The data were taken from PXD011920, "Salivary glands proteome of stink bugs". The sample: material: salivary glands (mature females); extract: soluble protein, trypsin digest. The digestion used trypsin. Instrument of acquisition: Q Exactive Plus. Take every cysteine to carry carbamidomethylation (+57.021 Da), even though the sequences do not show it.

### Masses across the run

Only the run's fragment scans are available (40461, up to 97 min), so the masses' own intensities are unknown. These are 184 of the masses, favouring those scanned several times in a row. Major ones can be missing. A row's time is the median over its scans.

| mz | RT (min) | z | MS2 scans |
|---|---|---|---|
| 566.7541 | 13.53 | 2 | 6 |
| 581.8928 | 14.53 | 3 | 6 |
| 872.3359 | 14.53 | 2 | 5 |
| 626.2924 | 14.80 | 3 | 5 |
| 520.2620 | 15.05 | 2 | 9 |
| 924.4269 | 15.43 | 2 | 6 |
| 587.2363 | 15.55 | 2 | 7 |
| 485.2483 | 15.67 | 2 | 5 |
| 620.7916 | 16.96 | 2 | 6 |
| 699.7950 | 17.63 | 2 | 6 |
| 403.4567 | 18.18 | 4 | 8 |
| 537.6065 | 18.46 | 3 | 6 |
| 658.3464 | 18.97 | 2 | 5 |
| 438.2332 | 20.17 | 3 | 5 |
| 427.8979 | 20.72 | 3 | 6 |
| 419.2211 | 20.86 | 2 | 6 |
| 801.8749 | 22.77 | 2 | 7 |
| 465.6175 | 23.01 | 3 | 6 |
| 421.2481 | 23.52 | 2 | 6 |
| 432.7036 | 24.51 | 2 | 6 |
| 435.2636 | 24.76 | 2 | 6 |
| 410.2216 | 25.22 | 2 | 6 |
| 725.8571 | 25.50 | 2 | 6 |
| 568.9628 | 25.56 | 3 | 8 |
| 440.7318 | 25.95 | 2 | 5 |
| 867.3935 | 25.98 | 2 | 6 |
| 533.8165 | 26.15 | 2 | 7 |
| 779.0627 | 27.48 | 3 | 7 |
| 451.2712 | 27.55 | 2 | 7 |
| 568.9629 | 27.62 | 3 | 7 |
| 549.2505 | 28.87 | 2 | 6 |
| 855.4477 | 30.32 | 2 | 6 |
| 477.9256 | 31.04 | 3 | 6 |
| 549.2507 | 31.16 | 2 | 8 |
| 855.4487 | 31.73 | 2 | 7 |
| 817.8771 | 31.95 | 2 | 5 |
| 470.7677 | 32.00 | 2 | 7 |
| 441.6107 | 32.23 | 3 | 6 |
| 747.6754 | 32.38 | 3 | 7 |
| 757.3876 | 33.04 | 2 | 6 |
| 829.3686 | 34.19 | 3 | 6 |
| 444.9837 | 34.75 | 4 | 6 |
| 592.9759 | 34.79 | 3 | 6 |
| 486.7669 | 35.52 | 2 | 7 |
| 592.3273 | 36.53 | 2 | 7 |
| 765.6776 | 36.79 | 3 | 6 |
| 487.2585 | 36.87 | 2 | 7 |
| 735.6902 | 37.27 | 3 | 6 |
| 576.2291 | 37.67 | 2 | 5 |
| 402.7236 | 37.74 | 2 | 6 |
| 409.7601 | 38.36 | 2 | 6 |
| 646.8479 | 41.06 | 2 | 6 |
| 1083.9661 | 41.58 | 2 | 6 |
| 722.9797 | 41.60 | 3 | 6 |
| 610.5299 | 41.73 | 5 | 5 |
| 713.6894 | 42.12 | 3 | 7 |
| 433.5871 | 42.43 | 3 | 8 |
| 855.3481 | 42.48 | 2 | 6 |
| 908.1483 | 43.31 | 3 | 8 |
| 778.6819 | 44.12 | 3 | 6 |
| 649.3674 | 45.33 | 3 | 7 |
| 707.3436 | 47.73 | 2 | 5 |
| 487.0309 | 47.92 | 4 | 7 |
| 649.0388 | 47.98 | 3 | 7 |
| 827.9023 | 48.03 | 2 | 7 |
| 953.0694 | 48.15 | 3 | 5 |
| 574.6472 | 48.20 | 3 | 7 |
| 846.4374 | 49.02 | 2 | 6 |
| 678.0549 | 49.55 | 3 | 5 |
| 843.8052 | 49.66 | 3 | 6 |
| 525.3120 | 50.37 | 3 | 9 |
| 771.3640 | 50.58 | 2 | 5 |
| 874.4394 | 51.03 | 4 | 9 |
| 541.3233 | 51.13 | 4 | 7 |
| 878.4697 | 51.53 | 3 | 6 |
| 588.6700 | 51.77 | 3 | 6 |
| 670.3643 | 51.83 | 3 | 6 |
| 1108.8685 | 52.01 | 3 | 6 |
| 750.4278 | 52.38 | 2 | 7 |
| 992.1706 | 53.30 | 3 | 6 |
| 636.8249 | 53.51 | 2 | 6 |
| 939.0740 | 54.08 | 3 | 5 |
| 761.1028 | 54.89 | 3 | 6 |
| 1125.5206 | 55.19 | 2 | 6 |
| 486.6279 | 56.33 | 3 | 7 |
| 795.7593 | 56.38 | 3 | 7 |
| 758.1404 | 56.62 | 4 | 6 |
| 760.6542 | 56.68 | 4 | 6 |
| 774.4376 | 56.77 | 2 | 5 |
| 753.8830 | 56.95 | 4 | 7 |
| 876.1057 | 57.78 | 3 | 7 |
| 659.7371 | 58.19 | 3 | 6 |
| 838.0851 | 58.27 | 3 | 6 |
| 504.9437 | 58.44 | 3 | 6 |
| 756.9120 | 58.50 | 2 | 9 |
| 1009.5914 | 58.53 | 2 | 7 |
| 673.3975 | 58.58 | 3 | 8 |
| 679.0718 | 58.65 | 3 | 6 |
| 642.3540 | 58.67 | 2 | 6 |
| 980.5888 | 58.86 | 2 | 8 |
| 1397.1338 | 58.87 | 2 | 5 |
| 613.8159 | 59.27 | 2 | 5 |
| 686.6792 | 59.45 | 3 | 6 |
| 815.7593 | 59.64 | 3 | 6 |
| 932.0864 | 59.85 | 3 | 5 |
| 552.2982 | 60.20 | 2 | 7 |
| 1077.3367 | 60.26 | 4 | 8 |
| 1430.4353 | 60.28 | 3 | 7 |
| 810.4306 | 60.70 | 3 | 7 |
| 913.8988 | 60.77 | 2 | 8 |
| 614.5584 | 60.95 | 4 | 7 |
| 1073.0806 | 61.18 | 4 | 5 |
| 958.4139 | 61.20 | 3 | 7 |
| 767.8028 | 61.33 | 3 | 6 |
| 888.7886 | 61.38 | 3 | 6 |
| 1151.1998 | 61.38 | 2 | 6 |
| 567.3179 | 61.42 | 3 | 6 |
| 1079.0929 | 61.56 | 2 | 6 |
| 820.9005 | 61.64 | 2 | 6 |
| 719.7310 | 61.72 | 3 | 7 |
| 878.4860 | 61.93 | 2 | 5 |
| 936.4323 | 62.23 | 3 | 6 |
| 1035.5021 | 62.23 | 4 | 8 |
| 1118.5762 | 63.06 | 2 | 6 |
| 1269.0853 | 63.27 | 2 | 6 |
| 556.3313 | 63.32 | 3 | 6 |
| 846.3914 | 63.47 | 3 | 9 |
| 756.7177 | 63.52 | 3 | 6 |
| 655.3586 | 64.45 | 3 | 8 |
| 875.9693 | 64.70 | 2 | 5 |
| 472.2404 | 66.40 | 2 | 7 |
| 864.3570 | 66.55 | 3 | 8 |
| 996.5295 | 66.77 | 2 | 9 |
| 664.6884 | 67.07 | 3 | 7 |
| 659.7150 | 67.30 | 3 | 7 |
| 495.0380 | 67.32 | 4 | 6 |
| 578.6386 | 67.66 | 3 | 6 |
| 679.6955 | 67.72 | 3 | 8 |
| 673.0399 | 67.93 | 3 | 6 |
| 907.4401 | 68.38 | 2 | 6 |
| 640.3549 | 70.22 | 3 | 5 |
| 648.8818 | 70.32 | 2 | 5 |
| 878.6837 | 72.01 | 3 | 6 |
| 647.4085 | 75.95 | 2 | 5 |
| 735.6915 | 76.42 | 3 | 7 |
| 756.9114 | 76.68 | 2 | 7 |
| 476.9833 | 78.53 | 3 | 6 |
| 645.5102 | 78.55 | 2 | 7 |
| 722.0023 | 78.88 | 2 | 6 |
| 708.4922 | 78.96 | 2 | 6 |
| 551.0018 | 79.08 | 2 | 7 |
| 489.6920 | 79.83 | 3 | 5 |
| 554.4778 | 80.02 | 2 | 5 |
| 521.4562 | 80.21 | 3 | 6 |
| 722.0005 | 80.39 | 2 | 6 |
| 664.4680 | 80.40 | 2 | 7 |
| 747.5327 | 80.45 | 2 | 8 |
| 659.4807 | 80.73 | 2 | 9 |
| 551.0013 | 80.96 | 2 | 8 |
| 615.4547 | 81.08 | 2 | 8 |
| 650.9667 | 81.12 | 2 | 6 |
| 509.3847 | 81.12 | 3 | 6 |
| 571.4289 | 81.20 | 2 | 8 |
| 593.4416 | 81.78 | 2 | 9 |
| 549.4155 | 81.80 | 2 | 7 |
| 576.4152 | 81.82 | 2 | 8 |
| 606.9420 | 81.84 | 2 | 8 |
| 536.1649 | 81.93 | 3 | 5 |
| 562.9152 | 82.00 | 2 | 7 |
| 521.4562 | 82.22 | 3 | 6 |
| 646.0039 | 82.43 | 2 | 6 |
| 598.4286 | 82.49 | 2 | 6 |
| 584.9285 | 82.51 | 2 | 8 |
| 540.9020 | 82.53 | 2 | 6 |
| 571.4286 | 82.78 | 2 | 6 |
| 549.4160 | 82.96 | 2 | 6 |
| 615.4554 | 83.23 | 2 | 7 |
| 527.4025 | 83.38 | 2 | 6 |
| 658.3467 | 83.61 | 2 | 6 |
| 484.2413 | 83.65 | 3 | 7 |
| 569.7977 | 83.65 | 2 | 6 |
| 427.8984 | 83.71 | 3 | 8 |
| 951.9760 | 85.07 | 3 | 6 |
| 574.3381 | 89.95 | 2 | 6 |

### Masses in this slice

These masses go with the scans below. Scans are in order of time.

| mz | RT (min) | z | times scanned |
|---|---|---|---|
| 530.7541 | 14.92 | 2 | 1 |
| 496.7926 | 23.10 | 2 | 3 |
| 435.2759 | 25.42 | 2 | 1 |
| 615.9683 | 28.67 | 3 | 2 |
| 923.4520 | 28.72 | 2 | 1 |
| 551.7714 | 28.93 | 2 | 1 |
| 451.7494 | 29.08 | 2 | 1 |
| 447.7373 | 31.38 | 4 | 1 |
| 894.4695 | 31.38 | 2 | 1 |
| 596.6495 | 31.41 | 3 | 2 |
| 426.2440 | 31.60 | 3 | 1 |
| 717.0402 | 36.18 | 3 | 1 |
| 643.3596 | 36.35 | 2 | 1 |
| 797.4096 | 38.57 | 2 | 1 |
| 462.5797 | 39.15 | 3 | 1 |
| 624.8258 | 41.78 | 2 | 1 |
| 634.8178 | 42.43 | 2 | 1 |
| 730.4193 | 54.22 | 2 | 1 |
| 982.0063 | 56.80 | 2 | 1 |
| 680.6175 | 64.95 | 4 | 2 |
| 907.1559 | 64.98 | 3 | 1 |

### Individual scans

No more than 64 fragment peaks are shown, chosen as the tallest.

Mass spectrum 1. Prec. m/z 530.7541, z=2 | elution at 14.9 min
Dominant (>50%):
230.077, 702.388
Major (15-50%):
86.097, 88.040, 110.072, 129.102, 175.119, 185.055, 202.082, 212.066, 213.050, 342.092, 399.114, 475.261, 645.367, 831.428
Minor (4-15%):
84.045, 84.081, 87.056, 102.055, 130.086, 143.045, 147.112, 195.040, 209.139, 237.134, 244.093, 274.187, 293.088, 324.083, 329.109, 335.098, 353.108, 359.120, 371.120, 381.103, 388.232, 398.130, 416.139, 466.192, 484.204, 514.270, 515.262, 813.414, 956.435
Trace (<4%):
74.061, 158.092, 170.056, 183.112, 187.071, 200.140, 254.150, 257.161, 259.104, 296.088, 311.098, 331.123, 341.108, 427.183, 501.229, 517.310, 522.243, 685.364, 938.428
Proposed peptide: DNEGLGSNVR (almost certain)
Annotation:
mz,ion
84.045,imm. E-18
86.097,imm. L/I
87.056,imm. N
88.040,a1
102.055,imm. E
158.092,y1-17
175.119,y1
187.071,int EG
202.082,a2
212.066,b2-18
213.050,b2-17
230.077,b2
244.093,int NE
257.161,y2-17
259.104,int GSN
274.187,y2
331.123,a3
341.108,b3-18
342.092,b3-17
359.120,b3
388.232,y3
398.130,b4-18
399.114,b4-17
416.139,b4
475.261,y4
514.270,y5-18
515.262,y5-17
522.243,precursor-17^2+
645.367,y6
685.364,y7-17
702.388,y7
813.414,y8-18
831.428,y8

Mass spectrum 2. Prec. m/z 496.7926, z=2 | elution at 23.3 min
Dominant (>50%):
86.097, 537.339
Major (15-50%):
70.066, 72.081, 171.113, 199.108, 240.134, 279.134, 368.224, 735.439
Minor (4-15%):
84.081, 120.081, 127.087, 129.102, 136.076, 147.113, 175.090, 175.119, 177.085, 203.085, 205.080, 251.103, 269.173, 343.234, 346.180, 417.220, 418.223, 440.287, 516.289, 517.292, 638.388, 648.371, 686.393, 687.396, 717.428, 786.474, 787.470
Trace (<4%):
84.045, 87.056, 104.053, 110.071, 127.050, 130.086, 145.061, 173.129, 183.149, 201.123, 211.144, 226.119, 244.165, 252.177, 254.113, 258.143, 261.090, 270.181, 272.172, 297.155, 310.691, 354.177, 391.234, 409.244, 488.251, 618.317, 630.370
Proposed peptide: GSLPTPPPVK (almost certain)
Annotation:
mz,ion
70.066,imm. P
72.081,imm. V
84.081,imm. K-17
86.097,imm. L/I
127.050,b2-18
129.102,y1-18
130.086,y1-17
145.061,b2
147.113,y1
171.113,int PT-28
173.129,int SL-28
183.149,int LP-28
199.108,int PT
201.123,int SL
211.144,int LP
240.134,b3-18
258.143,b3
269.173,y5^2+
310.691,y6-18^2+
343.234,y3
368.224,y7^2+
391.234,int PPPV
409.244,int LPTP
440.287,y4
537.339,y5
638.388,y6
717.428,y7-18
735.439,y7

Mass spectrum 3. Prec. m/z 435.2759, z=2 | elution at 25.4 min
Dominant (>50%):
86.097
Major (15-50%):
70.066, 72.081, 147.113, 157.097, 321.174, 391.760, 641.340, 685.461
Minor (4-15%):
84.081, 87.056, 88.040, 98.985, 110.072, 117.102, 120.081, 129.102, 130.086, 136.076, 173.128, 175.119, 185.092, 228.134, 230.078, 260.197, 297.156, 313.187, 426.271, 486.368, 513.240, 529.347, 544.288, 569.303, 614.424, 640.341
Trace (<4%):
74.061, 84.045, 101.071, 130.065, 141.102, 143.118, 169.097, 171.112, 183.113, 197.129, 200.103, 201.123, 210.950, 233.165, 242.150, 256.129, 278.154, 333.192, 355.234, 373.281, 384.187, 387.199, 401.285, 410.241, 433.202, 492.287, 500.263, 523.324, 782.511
Proposed peptide: SPAQILIK (almost certain)
Annotation:
mz,ion
70.066,imm. P
84.045,imm. Q-17
84.081,imm. K-17
86.097,imm. L/I
101.071,imm. Q
129.102,y1-18
130.086,y1-17
141.102,int PA-28
147.113,y1
157.097,a2
169.097,int PA
185.092,b2
200.103,int AQ
228.134,a3
242.150,int QI
256.129,b3
260.197,y2
297.156,int PAQ
313.187,int AQI
355.234,int QIL
373.281,y3
384.187,b4
391.760,y7^2+
410.241,int PAQI
426.271,precursor-18^2+
486.368,y4
523.324,int PAQIL
614.424,y5
685.461,y6
782.511,y7

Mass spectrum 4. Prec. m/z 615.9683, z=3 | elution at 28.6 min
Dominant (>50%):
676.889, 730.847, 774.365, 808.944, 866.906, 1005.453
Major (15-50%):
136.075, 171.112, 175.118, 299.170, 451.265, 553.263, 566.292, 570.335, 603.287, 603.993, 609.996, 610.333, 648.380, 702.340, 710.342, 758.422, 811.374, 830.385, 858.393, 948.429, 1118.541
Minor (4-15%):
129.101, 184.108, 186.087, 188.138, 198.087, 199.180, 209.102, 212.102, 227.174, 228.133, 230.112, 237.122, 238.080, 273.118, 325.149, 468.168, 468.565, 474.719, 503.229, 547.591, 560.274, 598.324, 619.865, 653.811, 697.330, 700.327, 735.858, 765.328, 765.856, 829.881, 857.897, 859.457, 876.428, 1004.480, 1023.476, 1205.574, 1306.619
Proposed peptide: no reliable match

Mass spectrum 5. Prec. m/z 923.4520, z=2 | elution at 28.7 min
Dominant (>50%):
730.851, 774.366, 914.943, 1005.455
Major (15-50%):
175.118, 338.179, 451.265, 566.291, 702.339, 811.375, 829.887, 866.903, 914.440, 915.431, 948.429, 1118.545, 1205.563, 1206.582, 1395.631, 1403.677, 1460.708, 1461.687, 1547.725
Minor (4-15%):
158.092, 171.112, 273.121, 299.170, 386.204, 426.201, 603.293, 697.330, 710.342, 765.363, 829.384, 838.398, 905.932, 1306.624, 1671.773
Proposed peptide: no peptide assigned

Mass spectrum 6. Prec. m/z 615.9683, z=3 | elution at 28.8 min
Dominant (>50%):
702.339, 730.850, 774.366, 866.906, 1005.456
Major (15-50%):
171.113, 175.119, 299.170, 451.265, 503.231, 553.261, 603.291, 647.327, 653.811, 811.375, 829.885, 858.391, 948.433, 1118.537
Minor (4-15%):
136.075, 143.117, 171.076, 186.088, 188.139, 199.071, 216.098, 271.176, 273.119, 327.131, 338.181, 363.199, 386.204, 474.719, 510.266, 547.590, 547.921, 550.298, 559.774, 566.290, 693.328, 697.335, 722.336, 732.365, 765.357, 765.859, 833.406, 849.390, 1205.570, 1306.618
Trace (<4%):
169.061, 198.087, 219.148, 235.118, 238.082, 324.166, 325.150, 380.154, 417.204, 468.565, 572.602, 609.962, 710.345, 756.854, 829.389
Proposed peptide: no peptide assigned

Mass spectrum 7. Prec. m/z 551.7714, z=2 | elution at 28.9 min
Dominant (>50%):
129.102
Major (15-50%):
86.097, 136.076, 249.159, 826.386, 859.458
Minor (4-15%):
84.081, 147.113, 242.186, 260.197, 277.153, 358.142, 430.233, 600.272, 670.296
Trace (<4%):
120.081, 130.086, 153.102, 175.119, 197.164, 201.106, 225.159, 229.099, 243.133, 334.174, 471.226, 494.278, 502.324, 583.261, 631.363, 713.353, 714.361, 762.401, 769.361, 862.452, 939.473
Proposed peptide: YIGVSTCFR (almost certain)
Annotation:
mz,ion
86.097,imm. L/I
120.081,imm. F
136.076,imm. Y
175.119,y1
249.159,a2
277.153,b2
334.174,b3
583.261,y4
670.296,y5
769.361,y6
826.386,y7
939.473,y8

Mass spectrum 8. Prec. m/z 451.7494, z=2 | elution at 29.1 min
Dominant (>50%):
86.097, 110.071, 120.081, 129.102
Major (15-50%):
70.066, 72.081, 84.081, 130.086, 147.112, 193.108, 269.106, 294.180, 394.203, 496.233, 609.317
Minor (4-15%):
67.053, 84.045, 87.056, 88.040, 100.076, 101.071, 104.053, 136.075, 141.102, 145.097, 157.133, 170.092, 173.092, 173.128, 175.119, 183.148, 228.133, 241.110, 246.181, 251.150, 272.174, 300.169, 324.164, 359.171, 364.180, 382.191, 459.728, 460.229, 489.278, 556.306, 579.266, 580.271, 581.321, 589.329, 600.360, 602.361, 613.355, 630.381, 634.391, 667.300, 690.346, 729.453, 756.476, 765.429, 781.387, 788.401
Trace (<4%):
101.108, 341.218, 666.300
Proposed peptide: HMLNIFK (almost certain)
Annotation:
mz,ion
84.081,imm. K-17
86.097,imm. L/I
87.056,imm. N
101.108,imm. K
104.053,imm. M
110.071,imm. H
120.081,imm. F
129.102,y1-18
130.086,y1-17
147.112,y1
228.133,int LN
241.110,a2
269.106,b2
294.180,y2
341.218,int LNI
359.171,int MLN
364.180,b3-18
382.191,b3
496.233,b4
581.321,a5
609.317,b5
634.391,y5
765.429,y6

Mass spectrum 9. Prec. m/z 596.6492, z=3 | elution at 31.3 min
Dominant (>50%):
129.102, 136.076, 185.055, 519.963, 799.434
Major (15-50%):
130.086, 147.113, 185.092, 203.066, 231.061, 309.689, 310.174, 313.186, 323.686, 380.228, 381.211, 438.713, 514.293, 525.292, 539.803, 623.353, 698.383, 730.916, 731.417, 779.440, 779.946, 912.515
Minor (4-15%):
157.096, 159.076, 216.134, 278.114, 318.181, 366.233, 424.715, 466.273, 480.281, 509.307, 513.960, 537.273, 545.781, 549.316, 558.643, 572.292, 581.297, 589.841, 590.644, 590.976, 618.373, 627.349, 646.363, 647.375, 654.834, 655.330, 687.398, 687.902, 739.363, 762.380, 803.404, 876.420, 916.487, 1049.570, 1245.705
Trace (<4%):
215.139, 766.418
Proposed peptide: DDPSKPVHLTAFVAYK (almost certain)
Annotation:
mz,ion
129.102,y1-18
130.086,y1-17
136.076,imm. Y
147.113,y1
157.096,int PS-28
185.092,int PS
203.066,a2
215.139,int LT
216.134,int SK
231.061,b2
310.174,y2
313.186,int PSK
318.181,int AFV
381.211,y3
438.713,b8^2+
480.281,y4
509.307,int PSKPV
519.963,y14^3+
525.292,y9^2+
545.781,b10^2+
572.292,b11-18^2+
581.297,b11^2+
590.644,precursor-18^3+
590.976,precursor-17^3+
623.353,y11^2+
627.349,y5
646.363,int PSKPVH
654.834,b12^2+
655.330,b12^2+ isotope
687.398,y12^2+
687.902,y12^2+ isotope
698.383,y6
730.916,y13^2+
731.417,y13^2+ isotope
739.363,b7
779.440,y14^2+
779.946,y14^2+ isotope
799.434,y7
876.420,b8
912.515,y8
1049.570,y9
1245.705,y11

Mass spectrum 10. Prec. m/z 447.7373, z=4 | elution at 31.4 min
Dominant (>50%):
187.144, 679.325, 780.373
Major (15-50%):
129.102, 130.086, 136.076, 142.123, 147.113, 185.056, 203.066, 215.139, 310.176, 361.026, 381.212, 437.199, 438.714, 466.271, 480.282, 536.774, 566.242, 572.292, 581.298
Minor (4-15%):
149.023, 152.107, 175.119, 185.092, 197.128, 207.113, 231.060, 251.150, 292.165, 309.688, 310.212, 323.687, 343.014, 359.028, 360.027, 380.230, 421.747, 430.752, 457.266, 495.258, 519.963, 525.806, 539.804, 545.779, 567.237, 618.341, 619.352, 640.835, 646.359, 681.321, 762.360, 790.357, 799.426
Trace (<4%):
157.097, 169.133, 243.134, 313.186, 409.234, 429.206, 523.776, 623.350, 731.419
The same neutral mass as scan 9, in a different charge state and at about the same time. Shared peaks include that scan's b11^2+, y1, y2, y3, y4, y7, y11^2+ and y14^3+.
Proposed peptide: DDPSKPVHLTAFVAYK (almost certain)
Annotation:
mz,ion
129.102,y1-18
130.086,y1-17
136.076,imm. Y
147.113,y1
203.066,a2
231.060,b2
292.165,y2-18
310.176,y2
313.186,int PSK
381.212,y3
438.714,b8^2+
480.282,y4
495.258,b9^2+
519.963,y14^3+
536.774,b10-18^2+
545.779,b10^2+
572.292,b11-18^2+
581.298,b11^2+
619.352,int PVHLTA
623.350,y11^2+
799.426,y7

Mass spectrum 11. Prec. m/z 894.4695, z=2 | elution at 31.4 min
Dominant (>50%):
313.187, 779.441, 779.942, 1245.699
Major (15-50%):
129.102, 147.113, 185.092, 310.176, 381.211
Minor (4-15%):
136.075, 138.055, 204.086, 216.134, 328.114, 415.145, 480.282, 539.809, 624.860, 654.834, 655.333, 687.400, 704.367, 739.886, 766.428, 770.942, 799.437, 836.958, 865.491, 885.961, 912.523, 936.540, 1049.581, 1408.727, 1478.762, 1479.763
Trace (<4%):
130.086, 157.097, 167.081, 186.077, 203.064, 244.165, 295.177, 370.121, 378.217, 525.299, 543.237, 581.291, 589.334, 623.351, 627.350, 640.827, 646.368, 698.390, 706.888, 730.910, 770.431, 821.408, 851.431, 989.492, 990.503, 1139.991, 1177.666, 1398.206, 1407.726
Same neutral mass as scan 9, in a different charge state and at about the same time. The peaks in common include scan 9's y8, y9, y9^2+, y11, y11^2+, y12^2+, y13^2+ and y14^2+.
Proposed peptide: DDPSKPVHLTAFVAYK (almost certain)
Annotation:
mz,ion
129.102,y1-18
130.086,y1-17
136.075,imm. Y
147.113,y1
157.097,int PS-28
167.081,int PS-18
185.092,int PS
203.064,a2
216.134,int SK
295.177,int PSK-18
310.176,y2
313.187,int PSK
328.114,b3
381.211,y3
415.145,b4
480.282,y4
525.299,y9^2+
543.237,b5
581.291,b11^2+
623.351,y11^2+
627.350,y5
646.368,int PSKPVH
654.834,b12^2+
655.333,b12^2+ isotope
687.400,y12^2+
698.390,y6
704.367,b13^2+
730.910,y13^2+
739.886,b14^2+
770.431,y14-18^2+
770.942,y14-17^2+
779.441,y14^2+
779.942,y14^2+ isotope
799.437,y7
821.408,b15^2+
836.958,y15^2+
885.961,precursor-17^2+
912.523,y8
989.492,b9
990.503,b9 isotope
1049.581,y9
1245.699,y11
1407.726,b13
1408.727,b13 isotope
1478.762,b14
1479.763,b14 isotope

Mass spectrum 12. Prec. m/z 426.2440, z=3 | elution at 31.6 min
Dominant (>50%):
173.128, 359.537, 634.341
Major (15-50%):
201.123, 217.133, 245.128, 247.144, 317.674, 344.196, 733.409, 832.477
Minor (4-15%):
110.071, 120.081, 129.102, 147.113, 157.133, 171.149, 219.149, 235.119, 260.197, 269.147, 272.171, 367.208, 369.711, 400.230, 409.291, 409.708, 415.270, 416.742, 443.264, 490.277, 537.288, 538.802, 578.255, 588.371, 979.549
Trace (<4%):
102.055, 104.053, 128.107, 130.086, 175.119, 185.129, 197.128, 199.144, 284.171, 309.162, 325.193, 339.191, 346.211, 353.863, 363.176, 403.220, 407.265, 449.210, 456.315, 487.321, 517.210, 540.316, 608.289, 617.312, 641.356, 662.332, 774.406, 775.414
Proposed peptide: SLPFVVPHQPR (almost certain)
Annotation:
mz,ion
110.071,imm. H
120.081,imm. F
171.149,int VV-28
173.128,a2
175.119,y1
197.128,int VP
199.144,int VV
201.123,b2
217.133,int PF-28
219.149,int FV-28
235.119,int PH
245.128,int PF
247.144,int FV
269.147,y4^2+
272.171,y2
309.162,y5-17^2+
317.674,y5^2+
344.196,int PFV
346.211,int FVV
359.537,y9^3+
363.176,int PHQ
367.208,y6^2+
400.230,y3
416.742,y7^2+
443.264,int PFVV
490.277,y8^2+
537.288,y4
538.802,y9^2+
540.316,int PFVVP
617.312,y5-17
634.341,y5
733.409,y6
832.477,y7
979.549,y8

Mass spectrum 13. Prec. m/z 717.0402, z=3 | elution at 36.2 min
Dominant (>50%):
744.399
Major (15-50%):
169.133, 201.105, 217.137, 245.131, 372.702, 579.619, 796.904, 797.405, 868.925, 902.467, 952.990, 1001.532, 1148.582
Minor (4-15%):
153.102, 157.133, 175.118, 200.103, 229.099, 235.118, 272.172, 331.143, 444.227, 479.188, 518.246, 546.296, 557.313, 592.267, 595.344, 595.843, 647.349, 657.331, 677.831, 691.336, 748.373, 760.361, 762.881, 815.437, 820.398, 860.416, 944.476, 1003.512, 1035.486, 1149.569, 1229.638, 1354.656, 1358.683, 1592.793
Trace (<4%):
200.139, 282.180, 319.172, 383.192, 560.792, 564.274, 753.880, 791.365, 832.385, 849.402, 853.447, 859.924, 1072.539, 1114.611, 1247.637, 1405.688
Proposed peptide: no reliable match

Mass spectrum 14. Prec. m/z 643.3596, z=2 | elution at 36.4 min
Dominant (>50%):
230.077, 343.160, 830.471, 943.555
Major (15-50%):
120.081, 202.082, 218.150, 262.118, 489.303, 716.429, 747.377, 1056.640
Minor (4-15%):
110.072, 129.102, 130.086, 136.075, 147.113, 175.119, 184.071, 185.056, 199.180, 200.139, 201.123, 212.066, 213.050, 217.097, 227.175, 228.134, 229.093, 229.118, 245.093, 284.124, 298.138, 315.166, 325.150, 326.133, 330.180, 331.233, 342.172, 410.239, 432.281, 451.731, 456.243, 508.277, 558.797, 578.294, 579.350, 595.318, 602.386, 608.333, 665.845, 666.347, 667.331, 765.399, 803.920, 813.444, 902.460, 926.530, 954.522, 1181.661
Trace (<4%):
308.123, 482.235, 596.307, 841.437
Proposed peptide: NDLINNLGTIAK (almost certain)
Annotation:
mz,ion
129.102,y1-18
130.086,y1-17
147.113,y1
199.180,int LI-28
200.139,y2-18
201.123,y2-17
202.082,a2
212.066,b2-18
213.050,b2-17
218.150,y2
227.175,int LI
228.134,int IN
229.093,int NN
229.118,int DL
230.077,b2
315.166,a3
325.150,b3-18
326.133,b3-17
331.233,y3
343.160,b3
432.281,y4
456.243,b4
489.303,y5
602.386,y6
716.429,y7
813.444,y8-17
830.471,y8
926.530,y9-17
943.555,y9
1056.640,y10

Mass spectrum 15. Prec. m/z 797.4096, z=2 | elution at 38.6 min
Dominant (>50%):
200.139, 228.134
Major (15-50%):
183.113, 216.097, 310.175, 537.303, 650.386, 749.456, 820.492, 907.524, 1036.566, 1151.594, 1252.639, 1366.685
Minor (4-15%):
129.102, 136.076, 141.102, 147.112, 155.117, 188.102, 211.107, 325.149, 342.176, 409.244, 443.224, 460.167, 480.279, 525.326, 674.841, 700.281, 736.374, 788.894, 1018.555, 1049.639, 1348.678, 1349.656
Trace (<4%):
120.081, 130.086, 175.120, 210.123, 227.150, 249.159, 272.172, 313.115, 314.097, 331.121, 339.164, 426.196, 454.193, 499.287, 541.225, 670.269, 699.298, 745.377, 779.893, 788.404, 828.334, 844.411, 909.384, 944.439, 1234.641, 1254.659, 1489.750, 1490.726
Proposed peptide: NLNTDESAVLGAVYK (almost certain)
Annotation:
mz,ion
129.102,y1-18
130.086,y1-17
136.076,imm. Y
147.112,y1
188.102,int NT-28
200.139,a2
210.123,b2-18
211.107,b2-17
216.097,int NT
228.134,b2
310.175,y2
325.149,b3-17
342.176,b3
409.244,y3
426.196,b4-17
443.224,b4
460.167,int NTDE
480.279,y4
537.303,y5
541.225,b5-17
650.386,y6
670.269,b6-17
674.841,y13-18^2+
749.456,y7
788.404,precursor-18^2+
788.894,precursor-17^2+
820.492,y8
828.334,b8-17
907.524,y9
944.439,b9
1018.555,y10-18
1036.566,y10
1151.594,y11
1234.641,y12-18
1252.639,y12
1348.678,y13-18
1349.656,y13-17
1366.685,y13

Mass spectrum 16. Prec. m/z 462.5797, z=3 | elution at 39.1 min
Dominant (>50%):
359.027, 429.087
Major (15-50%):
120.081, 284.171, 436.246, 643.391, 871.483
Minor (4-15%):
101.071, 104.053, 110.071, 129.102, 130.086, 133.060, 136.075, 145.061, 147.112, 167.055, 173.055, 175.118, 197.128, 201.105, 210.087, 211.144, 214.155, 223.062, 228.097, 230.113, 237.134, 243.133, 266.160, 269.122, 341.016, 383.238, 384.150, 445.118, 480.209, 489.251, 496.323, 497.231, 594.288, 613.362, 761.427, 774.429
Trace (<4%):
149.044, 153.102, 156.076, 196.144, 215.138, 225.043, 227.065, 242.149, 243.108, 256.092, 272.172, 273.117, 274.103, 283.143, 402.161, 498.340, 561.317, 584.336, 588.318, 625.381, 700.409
Proposed peptide: DGTQIPMFLVHK (almost certain)
Annotation:
mz,ion
101.071,imm. Q
104.053,imm. M
110.071,imm. H
120.081,imm. F
129.102,y1-18
130.086,y1-17
145.061,a2
147.112,y1
173.055,b2
256.092,b3-18
266.160,y2-18
274.103,b3
284.171,y2
383.238,y3
384.150,b4-18
402.161,b4
436.246,y7^2+
489.251,int IPMF
496.323,y4
497.231,b5-18
588.318,int PMFLV
594.288,b6-18
643.391,y5
774.429,y6
871.483,y7

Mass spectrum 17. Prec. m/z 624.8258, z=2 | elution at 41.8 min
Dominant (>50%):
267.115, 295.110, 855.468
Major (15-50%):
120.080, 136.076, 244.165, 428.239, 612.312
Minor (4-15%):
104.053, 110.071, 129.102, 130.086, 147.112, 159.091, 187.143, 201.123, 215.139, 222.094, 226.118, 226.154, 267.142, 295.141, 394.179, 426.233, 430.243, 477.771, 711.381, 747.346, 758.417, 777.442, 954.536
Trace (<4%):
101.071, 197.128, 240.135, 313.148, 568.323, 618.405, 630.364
Proposed peptide: MYVPQSLWPK (almost certain)
Annotation:
mz,ion
101.071,imm. Q
104.053,imm. M
129.102,y1-18
130.086,y1-17
136.076,imm. Y
147.112,y1
159.091,imm. W
197.128,int VP
201.123,int SL
226.118,int PQ
226.154,y2-18
244.165,y2
267.115,a2
295.110,b2
295.141,int PQS-18
313.148,int PQS
394.179,b3
426.233,int PQSL
428.239,y7^2+
430.243,y3
477.771,y8^2+
612.312,int PQSLW
630.364,y5
758.417,y6
855.468,y7
954.536,y8

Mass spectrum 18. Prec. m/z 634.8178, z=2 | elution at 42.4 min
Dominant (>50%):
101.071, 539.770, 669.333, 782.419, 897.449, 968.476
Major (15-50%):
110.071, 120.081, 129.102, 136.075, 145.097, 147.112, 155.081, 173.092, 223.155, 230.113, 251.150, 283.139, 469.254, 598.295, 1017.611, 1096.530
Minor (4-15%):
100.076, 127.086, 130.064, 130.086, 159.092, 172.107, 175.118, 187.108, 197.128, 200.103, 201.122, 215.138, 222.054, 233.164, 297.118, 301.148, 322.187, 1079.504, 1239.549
Proposed peptide: ATQADIAEFFR (almost certain)
Annotation:
mz,ion
101.071,imm. Q
120.081,imm. F
145.097,a2
155.081,b2-18
172.107,int QA-28
173.092,b2
175.118,y1
200.103,int QA
230.113,int TQ
283.139,b3-18
301.148,b3
322.187,y2
469.254,y3
539.770,y9-18^2+
598.295,y4
669.333,y5
782.419,y6
897.449,y7
968.476,y8
1079.504,y9-17
1096.530,y9

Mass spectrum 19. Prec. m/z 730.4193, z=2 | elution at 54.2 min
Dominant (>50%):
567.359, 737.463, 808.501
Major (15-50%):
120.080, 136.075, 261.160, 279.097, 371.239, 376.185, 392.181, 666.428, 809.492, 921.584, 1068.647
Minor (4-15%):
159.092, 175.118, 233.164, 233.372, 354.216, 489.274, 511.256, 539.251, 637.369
Proposed peptide: YDLFLAAVPVPVR (almost certain)
Annotation:
mz,ion
120.080,imm. F
136.075,imm. Y
175.118,y1
233.164,int LF-28
261.160,int LF
279.097,b2
354.216,y3-17
371.239,y3
376.185,int DLF
392.181,b3
511.256,a4
539.251,b4
567.359,y5
666.428,y6
737.463,y7
808.501,y8
921.584,y9
1068.647,y10

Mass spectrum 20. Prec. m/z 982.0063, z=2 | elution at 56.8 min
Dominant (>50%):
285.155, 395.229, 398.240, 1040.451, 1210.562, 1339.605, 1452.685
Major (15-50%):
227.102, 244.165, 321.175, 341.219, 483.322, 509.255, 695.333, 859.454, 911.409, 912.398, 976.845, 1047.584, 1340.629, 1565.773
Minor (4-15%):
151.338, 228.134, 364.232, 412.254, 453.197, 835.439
Proposed peptide: AVNLLLEGIESEWSTSSK (almost certain)
Annotation:
mz,ion
228.134,int NL
285.155,b3
321.175,y3
341.219,int NLL
398.240,b4
509.255,y5
695.333,y6
911.409,y8
1040.451,y9
1210.562,y11
1339.605,y12
1452.685,y13
1565.773,y14

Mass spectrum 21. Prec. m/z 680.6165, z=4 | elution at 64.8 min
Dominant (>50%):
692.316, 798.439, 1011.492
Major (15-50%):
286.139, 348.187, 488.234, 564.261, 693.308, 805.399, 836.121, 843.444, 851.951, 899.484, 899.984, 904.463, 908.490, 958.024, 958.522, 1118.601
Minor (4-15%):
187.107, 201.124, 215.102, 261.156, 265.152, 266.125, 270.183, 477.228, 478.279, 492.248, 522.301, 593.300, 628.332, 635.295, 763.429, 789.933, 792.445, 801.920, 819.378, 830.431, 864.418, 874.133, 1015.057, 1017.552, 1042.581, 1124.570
Proposed peptide: VDLGAHVDGFIAVVAHTIVLGASESNK (almost certain)
Annotation:
mz,ion
187.107,a2
215.102,b2
261.156,y2
266.125,int GAH
270.183,int AVV
286.139,int DLG
348.187,y3
477.228,y4
564.261,y5
593.300,b6
628.332,y12^2+
635.295,y6
692.316,y7
789.933,y16-17^2+
798.439,y16^2+
805.399,y8
851.951,b17^2+
864.418,b9
874.133,y26^3+
899.484,b18-18^2+
899.984,b18-18^2+ isotope
904.463,y9
908.490,b18^2+
958.024,b19^2+
958.522,b19^2+ isotope
1011.492,b10
1017.552,y10
1118.601,y11
1124.570,b11

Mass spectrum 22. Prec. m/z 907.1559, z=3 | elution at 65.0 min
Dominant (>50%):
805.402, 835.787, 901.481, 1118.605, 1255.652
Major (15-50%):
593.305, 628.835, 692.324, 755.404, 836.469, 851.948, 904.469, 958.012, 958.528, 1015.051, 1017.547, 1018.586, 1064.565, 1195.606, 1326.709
Same neutral mass as scan 21, in a different charge state and at about the same time. Recurring here: scan 21's b6, b17^2+, b19^2+, y7, y8, y9, y10 and y11.
Proposed peptide: VDLGAHVDGFIAVVAHTIVLGASESNK (highly likely)
Annotation:
mz,ion
593.305,b6
692.324,y7
805.402,y8
835.787,y25^3+
851.948,b17^2+
901.481,precursor-17^3+
904.469,y9
958.012,b19^2+
1017.547,y10
1118.605,y11
1195.606,b12
1255.652,y12
1326.709,y13

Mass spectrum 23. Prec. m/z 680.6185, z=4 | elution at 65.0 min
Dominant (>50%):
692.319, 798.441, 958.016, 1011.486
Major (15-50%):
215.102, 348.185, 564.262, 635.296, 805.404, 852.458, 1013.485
The same neutral mass as scan 22, in a different charge state and at about the same time. The peaks in common include scan 22's b19^2+, y7 and y8.
Proposed peptide: VDLGAHVDGFIAVVAHTIVLGASESNK (highly likely)
Annotation:
mz,ion
215.102,b2
348.185,y3
564.262,y5
635.296,y6
692.319,y7
798.441,y16^2+
805.404,y8
958.016,b19^2+
1011.486,b10

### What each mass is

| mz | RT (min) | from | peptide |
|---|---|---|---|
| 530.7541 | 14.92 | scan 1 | DNEGLGSNVR |
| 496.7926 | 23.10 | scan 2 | GSLPTPPPVK |
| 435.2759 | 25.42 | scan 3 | SPAQILIK |
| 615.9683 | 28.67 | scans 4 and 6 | unlabelled |
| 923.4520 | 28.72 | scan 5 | unlabelled |
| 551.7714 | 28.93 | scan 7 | YIGVSTCFR |
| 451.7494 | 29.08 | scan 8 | HMLNIFK |
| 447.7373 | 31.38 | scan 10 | DDPSKPVHLTAFVAYK |
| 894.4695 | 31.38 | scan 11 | DDPSKPVHLTAFVAYK |
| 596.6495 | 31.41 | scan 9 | DDPSKPVHLTAFVAYK |
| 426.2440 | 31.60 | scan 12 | SLPFVVPHQPR |
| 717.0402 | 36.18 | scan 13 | unlabelled |
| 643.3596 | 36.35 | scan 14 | NDLINNLGTIAK |
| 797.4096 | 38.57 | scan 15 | NLNTDESAVLGAVYK |
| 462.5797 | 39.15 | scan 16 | DGTQIPMFLVHK |
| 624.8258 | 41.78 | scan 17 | MYVPQSLWPK |
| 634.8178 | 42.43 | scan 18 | ATQADIAEFFR |
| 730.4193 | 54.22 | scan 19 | YDLFLAAVPVPVR |
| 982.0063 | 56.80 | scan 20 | AVNLLLEGIESEWSTSSK |
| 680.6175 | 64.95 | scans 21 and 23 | VDLGAHVDGFIAVVAHTIVLGASESNK |
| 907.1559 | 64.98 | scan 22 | VDLGAHVDGFIAVVAHTIVLGASESNK |